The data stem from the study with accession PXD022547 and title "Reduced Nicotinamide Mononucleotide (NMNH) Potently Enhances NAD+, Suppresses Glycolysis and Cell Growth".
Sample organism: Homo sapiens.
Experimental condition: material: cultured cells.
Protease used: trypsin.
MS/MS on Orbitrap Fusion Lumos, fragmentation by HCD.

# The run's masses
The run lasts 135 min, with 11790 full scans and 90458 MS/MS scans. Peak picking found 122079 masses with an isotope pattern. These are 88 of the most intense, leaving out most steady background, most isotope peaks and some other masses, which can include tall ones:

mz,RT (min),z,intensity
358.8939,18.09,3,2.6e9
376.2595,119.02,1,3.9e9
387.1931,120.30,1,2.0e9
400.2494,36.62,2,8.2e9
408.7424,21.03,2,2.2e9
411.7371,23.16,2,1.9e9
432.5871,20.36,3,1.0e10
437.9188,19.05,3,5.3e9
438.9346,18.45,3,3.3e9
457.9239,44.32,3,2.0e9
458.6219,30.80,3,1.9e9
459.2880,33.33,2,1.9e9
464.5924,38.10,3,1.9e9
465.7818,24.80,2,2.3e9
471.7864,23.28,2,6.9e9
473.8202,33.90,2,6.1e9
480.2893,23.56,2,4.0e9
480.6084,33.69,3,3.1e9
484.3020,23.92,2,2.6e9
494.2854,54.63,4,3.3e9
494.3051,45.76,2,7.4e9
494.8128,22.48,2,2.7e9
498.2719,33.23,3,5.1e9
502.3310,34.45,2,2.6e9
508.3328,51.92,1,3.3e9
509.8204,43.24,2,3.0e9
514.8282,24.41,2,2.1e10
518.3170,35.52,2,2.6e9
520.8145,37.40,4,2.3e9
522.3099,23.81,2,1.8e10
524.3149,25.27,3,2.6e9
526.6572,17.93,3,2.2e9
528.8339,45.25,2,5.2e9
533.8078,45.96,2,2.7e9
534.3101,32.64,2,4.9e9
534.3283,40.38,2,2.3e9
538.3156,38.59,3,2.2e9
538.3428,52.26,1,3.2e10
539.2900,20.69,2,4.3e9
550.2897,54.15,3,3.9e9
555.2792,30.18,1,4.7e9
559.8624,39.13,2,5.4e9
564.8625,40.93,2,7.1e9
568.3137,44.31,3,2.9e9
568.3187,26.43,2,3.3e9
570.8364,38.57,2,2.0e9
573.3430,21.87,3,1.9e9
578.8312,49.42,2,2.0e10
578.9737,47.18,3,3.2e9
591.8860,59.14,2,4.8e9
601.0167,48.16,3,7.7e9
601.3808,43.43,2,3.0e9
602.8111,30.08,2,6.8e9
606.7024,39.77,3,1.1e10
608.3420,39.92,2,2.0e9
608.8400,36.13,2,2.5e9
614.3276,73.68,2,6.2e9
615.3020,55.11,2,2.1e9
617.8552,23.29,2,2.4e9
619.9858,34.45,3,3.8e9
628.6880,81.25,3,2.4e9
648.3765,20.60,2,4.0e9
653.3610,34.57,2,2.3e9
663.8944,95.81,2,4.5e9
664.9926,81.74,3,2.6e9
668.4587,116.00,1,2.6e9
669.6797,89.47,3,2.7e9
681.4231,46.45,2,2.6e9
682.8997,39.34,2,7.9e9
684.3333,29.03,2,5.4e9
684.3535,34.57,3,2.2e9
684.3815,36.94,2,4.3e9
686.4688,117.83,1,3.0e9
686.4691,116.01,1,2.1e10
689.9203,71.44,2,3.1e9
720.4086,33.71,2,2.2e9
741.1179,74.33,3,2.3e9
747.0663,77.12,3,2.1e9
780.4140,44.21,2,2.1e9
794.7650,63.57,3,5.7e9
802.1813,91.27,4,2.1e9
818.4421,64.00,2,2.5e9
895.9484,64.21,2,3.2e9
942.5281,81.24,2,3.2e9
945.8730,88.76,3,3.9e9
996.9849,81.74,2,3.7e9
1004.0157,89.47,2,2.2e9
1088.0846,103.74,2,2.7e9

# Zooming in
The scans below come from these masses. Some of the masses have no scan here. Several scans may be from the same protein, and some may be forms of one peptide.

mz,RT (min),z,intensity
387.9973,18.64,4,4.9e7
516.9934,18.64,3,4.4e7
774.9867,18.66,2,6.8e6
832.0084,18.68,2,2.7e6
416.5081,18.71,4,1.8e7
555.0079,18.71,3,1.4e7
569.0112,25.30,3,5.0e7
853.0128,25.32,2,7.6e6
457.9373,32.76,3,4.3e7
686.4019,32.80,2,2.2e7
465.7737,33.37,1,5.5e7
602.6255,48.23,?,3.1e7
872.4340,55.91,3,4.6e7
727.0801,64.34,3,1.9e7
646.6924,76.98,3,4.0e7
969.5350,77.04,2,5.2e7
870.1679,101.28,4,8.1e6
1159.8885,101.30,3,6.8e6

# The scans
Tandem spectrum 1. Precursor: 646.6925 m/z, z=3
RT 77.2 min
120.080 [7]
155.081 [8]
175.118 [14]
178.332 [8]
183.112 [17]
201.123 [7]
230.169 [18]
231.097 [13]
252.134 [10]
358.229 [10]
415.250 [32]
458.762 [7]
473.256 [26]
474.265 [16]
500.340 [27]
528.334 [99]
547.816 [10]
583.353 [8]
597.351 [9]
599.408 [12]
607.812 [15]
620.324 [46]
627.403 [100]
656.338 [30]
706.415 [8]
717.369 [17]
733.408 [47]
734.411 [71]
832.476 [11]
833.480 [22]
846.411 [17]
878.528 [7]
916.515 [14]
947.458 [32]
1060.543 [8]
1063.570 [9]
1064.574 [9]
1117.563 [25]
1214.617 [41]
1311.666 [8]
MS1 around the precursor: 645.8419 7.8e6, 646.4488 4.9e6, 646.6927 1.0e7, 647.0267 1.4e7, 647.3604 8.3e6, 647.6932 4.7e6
Ion assignments: 175.12 [y1], 717.37 [y5], 846.41 [y6], 947.46 [y7], 1060.54 [y8], 1117.56 [y9], 1214.62 [y10], 607.81 [y10^2], 1311.67 [y11], 656.34 [y11^2], 358.23 [b1], 415.25 [b2], 528.33 [b3], 627.40 [b4], 878.53 [b7], 500.34 [a3], 599.41 [a4], 155.08 [int. PG], 231.10 [int. TE], 252.13 [int. PPG], 230.17 [intact tag]
First choice: (+229.16)-QGIVPPGLTENELWR (confidence 0.99)
From: Sideroflexin-1 (SFXN1, Q9H9B4)

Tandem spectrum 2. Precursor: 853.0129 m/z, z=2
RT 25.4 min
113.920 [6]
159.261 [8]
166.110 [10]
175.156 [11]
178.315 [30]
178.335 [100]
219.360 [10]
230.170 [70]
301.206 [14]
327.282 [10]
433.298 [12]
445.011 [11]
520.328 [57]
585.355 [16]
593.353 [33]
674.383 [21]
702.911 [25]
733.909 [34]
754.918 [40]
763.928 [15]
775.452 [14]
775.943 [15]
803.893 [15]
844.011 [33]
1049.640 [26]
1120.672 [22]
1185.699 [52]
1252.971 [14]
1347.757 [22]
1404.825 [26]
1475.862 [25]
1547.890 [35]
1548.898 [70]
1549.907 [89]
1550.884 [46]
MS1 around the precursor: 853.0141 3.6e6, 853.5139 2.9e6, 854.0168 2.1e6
Ion assignments: 433.30 [y2], 520.33 [y3], 1049.64 [y6], 1120.67 [y7], 585.36 [b4], 1185.70 [b8], 593.35 [b8^2], 844.01 [precursor-H2O^2], 230.17 [intact tag]
First choice: (+42.01)-AGGK(+229.16)AGK(+229.16)DSGK(+229.16) (confidence 0.90)
From: Histone H2A.Z (H2AZ1, P0C0S5) (or a close relative)

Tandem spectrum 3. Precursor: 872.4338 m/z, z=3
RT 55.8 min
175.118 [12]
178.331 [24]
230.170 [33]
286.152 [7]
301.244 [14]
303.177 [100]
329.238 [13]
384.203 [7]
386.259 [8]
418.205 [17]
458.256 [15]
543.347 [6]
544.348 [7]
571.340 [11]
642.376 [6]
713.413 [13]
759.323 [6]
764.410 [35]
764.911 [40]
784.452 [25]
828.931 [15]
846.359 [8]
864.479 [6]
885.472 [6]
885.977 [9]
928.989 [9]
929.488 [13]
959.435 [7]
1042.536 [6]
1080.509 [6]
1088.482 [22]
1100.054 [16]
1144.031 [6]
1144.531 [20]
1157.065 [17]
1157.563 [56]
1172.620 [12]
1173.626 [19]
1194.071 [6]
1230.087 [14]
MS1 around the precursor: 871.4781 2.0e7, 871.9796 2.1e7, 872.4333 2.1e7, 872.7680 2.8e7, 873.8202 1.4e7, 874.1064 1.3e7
Ion assignments: 175.12 [y1], 303.18 [y2], 418.21 [y3], 759.32 [y6], 846.36 [y7], 959.44 [y8], 1088.48 [y9], 1144.03 [y22^2], 329.24 [b1], 386.26 [b2], 642.38 [b6], 713.41 [b7], 784.45 [b8], 764.41 [b14^2], 828.93 [b15^2], 885.47 [b16^2], 928.99 [b17^2], 1157.07 [b21^2], 286.15 [y2-NH3], 301.24 [a1], 230.17 [intact tag], 764.91 [b14^2 isotope], 885.98 [b16^2 isotope], 929.49 [b17^2 isotope]
First choice: (+229.16)-VGAGAGAAPFREVDEISPEDDQR (confidence 0.98)
From: RNA-binding protein 15 (RBM15, Q96T37)

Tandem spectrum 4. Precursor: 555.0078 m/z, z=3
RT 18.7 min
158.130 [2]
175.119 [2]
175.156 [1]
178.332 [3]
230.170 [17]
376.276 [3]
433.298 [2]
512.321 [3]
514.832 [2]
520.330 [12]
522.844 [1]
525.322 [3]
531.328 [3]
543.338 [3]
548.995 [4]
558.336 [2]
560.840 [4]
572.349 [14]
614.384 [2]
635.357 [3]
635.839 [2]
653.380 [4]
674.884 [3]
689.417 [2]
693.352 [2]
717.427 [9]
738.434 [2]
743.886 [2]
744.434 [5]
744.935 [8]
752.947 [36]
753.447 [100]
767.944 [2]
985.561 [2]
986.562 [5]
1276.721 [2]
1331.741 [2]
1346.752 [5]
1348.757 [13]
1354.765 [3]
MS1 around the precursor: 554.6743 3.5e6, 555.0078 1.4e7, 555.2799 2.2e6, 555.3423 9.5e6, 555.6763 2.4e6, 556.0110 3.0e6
Against scan 2, the neutral mass is about 42.01 Da lighter. Recurring here: that scan's y2 and y3. Shifted by that mass, divided by the ion's charge: scan 2's b8^2 to 572.35.
Ion assignments: 376.28 [y1], 433.30 [y2], 520.33 [y3], 635.36 [y4], 525.32 [y6^2], 560.84 [y7^2], 512.32 [y9^3], 531.33 [y10^3], 614.38 [b5], 514.83 [b7^2], 572.35 [b8^2], 230.17 [intact tag]
First choice: AGGK(+229.16)AGK(+229.16)DSGK(+229.16) (confidence 0.99)
From: Histone H2A.Z (H2AZ1, P0C0S5) (or a close relative)

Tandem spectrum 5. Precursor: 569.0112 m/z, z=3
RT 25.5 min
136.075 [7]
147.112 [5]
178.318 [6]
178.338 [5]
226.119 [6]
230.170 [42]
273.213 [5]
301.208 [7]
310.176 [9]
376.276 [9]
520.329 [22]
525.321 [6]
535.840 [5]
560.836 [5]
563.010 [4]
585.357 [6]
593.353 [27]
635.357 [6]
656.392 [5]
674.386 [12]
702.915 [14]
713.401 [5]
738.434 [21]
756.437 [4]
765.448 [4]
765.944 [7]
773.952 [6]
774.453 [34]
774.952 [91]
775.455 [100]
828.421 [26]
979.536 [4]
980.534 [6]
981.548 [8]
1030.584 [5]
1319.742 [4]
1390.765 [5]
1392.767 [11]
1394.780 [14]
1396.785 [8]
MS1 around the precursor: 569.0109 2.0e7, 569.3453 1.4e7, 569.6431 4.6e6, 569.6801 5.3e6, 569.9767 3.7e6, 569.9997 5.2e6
Same neutral mass as scan 2, at another charge and at about the same time. Shared peaks include scan 2's b4, b8^2 and y3.
Ion assignments: 376.28 [y1], 520.33 [y3], 635.36 [y4], 525.32 [y6^2], 560.84 [y7^2], 585.36 [b4], 656.39 [b5], 535.84 [b7^2], 593.35 [b8^2], 563.01 [precursor-H2O^3], 230.17 [intact tag]
First choice: (+42.01)-AGGK(+229.16)AGK(+229.16)DSGK(+229.16) (confidence 0.99)
From: Histone H2A.Z (H2AZ1, P0C0S5) (or a close relative)

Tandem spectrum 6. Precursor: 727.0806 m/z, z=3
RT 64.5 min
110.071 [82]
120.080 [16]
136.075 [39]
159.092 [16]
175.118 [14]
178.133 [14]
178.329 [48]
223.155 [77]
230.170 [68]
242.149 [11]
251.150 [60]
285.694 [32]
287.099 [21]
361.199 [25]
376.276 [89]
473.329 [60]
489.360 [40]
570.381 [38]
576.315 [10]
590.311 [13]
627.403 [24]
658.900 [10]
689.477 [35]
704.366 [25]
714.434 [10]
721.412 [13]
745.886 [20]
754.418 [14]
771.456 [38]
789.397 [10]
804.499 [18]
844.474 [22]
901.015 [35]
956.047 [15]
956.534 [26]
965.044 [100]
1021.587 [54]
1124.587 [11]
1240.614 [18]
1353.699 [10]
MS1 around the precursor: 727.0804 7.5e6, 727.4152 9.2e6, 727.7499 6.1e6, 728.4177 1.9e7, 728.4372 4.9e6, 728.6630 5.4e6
Ion assignments: 376.28 [y1], 489.36 [y2], 689.48 [y4], 804.50 [y5], 844.47 [y13^2], 901.02 [y14^2], 965.04 [y15^2], 1021.59 [y16^2], 251.15 [b2], 745.89 [b13^2], 789.40 [b14^2], 956.05 [y15-H2O^2], 956.53 [y15-NH3^2], 361.20 [b3-H2O], 223.16 [a2], 721.41 [precursor-NH3^3], 242.15 [int. LQ], 110.07 [imm(H)], 230.17 [intact tag]
First choice: HLQLAIRGDEELDSLIK(+229.16) (confidence 0.99)
From: Histone H2A.Z (H2AZ1, P0C0S5) (or a close relative)

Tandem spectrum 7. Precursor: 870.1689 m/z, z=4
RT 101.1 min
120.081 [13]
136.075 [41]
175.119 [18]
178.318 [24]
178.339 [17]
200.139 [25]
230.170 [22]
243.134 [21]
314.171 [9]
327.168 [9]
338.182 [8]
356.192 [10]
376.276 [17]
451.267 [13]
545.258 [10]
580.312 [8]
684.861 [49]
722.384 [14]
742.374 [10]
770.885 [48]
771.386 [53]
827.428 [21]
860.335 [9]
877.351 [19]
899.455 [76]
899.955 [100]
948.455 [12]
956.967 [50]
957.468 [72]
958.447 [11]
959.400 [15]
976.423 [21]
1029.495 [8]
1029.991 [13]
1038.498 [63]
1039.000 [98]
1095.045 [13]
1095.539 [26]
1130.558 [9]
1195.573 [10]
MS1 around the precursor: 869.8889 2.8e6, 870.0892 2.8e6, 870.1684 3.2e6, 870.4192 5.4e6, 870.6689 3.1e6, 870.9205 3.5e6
Ion assignments: 175.12 [y1], 338.18 [y2], 451.27 [y3], 580.31 [y4], 722.38 [y6], 684.86 [y9^2], 742.37 [y10^2], 770.89 [y11^2], 827.43 [y12^2], 899.46 [y14^2], 956.97 [y15^2], 1038.50 [y16^2], 1095.05 [y17^2], 1130.56 [y18^2], 356.19 [b3], 877.35 [b7], 976.42 [b8], 948.46 [y15-NH3^2], 1029.50 [y16-H2O^2], 1029.99 [y16-NH3^2], 860.34 [b7-NH3], 959.40 [b8-NH3], 200.14 [a2], 243.13 [int. LE], 314.17 [int. LEA], 136.08 [imm(Y)], 230.17 [intact tag], 771.39 [y11^2 isotope], 899.96 [y14^2 isotope], 957.47 [y15^2 isotope], 1039.00 [y16^2 isotope], 1095.54 [y17^2 isotope]
First choice: NLQTC(+57.02)MEVLEALYDGSLGDC(+57.02)K(+229.16)EAAEIYR (confidence 0.99)
From: N-alpha-acetyltransferase 15, NatA auxiliary subunit (NAA15, Q9BXJ9)

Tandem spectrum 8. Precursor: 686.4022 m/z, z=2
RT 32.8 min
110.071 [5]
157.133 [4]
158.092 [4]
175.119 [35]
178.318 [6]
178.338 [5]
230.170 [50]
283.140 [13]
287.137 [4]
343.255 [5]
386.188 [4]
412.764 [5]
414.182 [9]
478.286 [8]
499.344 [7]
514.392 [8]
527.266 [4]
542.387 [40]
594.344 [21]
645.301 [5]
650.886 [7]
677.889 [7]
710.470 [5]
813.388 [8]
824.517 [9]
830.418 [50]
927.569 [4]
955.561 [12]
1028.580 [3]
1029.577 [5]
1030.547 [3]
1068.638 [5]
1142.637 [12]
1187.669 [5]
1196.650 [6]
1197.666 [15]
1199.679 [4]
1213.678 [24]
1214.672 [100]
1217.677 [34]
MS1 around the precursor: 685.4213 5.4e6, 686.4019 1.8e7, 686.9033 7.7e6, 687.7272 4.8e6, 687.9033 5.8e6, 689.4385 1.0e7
Ion assignments: 175.12 [y1], 830.42 [y7], 1187.67 [y8], 594.34 [y8^2], 650.89 [y9^2], 542.39 [b3], 710.47 [b5], 824.52 [b6], 412.76 [b6^2], 955.56 [b7], 478.29 [b7^2], 1068.64 [b8], 1197.67 [b9], 158.09 [y1-NH3], 287.14 [y2-NH3], 645.30 [y5-NH3], 813.39 [y7-NH3], 157.13 [a2], 514.39 [a3], 927.57 [a7], 677.89 [precursor-NH3^2], 283.14 [int. PAN], 414.18 [int. PANM], 527.27 [int. PANML], 230.17 [intact tag]
First choice: ALK(+229.16)PANMLER (confidence 0.99)
From: N-alpha-acetyltransferase 15, NatA auxiliary subunit (NAA15, Q9BXJ9)

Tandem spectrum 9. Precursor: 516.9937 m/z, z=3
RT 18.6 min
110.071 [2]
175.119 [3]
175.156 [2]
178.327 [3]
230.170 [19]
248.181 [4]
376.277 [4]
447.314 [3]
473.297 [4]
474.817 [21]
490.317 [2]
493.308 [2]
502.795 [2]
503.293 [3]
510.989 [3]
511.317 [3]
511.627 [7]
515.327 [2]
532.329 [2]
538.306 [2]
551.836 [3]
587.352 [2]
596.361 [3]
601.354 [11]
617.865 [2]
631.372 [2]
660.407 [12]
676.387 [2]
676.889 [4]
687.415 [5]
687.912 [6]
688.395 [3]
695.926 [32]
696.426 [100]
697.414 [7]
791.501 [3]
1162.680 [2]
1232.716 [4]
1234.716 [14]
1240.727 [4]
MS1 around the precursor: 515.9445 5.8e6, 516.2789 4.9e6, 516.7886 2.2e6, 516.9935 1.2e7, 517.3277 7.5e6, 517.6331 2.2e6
Ion assignments: 376.28 [y1], 447.31 [y2], 474.82 [y5^2], 532.33 [y6^2], 601.35 [b4], 551.84 [b7^2], 587.35 [b8^2], 510.99 [precursor-H2O^3], 511.32 [precursor-NH3^3], 230.17 [intact tag]
First choice: AGK(+229.16)DSGK(+229.16)AK(+229.16) (confidence 0.99)
From: Histone H2A.Z (H2AZ1, P0C0S5) (or a close relative)

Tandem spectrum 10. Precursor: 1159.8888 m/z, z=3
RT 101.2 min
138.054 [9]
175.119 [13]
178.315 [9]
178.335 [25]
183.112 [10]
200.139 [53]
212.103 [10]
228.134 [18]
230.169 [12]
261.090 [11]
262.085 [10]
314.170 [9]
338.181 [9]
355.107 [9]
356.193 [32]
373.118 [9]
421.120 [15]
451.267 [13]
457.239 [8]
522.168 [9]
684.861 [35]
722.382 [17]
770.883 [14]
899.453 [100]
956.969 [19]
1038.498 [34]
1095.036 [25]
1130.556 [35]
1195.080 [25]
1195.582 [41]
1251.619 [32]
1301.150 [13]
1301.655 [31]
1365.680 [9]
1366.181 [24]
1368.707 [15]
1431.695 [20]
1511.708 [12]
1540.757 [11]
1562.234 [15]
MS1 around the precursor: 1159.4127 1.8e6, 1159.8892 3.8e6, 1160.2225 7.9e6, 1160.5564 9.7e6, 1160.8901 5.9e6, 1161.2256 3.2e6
Same neutral mass as scan 7, in a different charge state and at about the same time. Shared peaks include scan 7's y6, y9^2, y11^2, y14^2, y15^2, y16^2, y17^2 and y18^2.
Ion assignments: 175.12 [y1], 338.18 [y2], 451.27 [y3], 722.38 [y6], 1368.71 [y9], 684.86 [y9^2], 1540.76 [y11], 770.88 [y11^2], 899.45 [y14^2], 956.97 [y15^2], 1038.50 [y16^2], 1095.04 [y17^2], 1130.56 [y18^2], 1195.08 [y19^2], 1251.62 [y20^2], 1301.15 [y21^2], 1365.68 [y22^2], 228.13 [b2], 356.19 [b3], 457.24 [b4], 1562.23 [b26-NH3^2], 200.14 [a2], 261.09 [int. ME], 262.09 [int. TC(+57.02)], 314.17 [int. LEA], 421.12 [int. C(+57.02)ME], 522.17 [int. TC(+57.02)ME], 230.17 [intact tag], 1195.58 [y19^2 isotope], 1301.66 [y21^2 isotope], 1366.18 [y22^2 isotope]
First choice: NLQTC(+57.02)MEVLEALYDGSLGDC(+57.02)K(+229.16)EAAEIYR (confidence 0.99)
From: N-alpha-acetyltransferase 15, NatA auxiliary subunit (NAA15, Q9BXJ9)

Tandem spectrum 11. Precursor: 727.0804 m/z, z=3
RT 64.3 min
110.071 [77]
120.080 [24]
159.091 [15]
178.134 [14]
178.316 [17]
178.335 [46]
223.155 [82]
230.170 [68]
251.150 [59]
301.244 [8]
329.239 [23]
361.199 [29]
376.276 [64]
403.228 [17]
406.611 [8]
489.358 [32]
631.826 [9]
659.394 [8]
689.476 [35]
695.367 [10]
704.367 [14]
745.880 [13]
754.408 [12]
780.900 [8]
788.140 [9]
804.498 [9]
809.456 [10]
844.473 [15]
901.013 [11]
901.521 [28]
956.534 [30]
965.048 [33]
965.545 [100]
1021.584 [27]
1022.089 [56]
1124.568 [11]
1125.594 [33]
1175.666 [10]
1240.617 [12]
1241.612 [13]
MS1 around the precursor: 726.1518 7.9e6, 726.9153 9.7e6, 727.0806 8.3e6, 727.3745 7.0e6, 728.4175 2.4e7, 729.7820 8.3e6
The same precursor as scan 6 and at about the same time. Recurring here: scan 6's y1, y2, y4, y5, y13^2, y14^2, y15^2 and y16^2.
Ion assignments: 376.28 [y1], 489.36 [y2], 689.48 [y4], 804.50 [y5], 1175.67 [y8], 844.47 [y13^2], 901.01 [y14^2], 965.05 [y15^2], 1021.58 [y16^2], 251.15 [b2], 631.83 [b11^2], 745.88 [b13^2], 956.53 [y15-NH3^2], 361.20 [b3-H2O], 659.39 [b6-NH3], 223.16 [a2], 110.07 [imm(H)], 230.17 [intact tag], 1022.09 [y16^2 isotope]
First choice: HLQLAIRGDEELDSLIK(+229.16) (confidence 0.99)
From: Histone H2A.Z (H2AZ1, P0C0S5) (or a close relative)

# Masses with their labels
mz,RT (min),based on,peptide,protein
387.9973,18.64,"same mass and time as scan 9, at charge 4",AGK(+229.16)DSGK(+229.16)AK(+229.16),H2AZ1 (or a close relative)
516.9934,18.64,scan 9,AGK(+229.16)DSGK(+229.16)AK(+229.16),H2AZ1 (or a close relative)
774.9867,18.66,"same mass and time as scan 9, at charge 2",AGK(+229.16)DSGK(+229.16)AK(+229.16),H2AZ1 (or a close relative)
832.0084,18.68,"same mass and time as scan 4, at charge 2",AGGK(+229.16)AGK(+229.16)DSGK(+229.16),H2AZ1 (or a close relative)
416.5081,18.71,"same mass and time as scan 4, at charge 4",AGGK(+229.16)AGK(+229.16)DSGK(+229.16),H2AZ1 (or a close relative)
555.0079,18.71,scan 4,AGGK(+229.16)AGK(+229.16)DSGK(+229.16),H2AZ1 (or a close relative)
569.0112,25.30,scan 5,(+42.01)-AGGK(+229.16)AGK(+229.16)DSGK(+229.16),H2AZ1 (or a close relative)
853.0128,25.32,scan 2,(+42.01)-AGGK(+229.16)AGK(+229.16)DSGK(+229.16),H2AZ1 (or a close relative)
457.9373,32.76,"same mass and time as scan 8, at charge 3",ALK(+229.16)PANMLER,NAA15
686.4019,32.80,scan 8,ALK(+229.16)PANMLER,NAA15
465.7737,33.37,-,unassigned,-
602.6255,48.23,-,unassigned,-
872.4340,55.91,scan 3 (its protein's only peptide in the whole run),(+229.16)-VGAGAGAAPFREVDEISPEDDQR,RBM15 (rests on one peptide)
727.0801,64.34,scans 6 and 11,HLQLAIRGDEELDSLIK(+229.16),H2AZ1 (or a close relative)
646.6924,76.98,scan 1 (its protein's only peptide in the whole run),(+229.16)-QGIVPPGLTENELWR,SFXN1 (rests on one peptide)
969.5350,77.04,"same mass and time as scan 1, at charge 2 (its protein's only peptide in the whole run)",(+229.16)-QGIVPPGLTENELWR,SFXN1 (rests on one peptide)
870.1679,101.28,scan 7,NLQTC(+57.02)MEVLEALYDGSLGDC(+57.02)K(+229.16)EAAEIYR,NAA15
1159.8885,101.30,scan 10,NLQTC(+57.02)MEVLEALYDGSLGDC(+57.02)K(+229.16)EAAEIYR,NAA15

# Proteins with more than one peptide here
- Scans 2, 4, 5, 6, 9 and 11: 3 peptides of Histone H2A.Z (H2AZ1, P0C0S5). These scans cover residues 2-14 and 86-102 of its 128 residues. Each could also come from a close relative.
- Scans 7, 8 and 10: 2 peptides of N-alpha-acetyltransferase 15, NatA auxiliary subunit (NAA15, Q9BXJ9). These scans cover residues 267-276 and 798-825 of its 866 residues.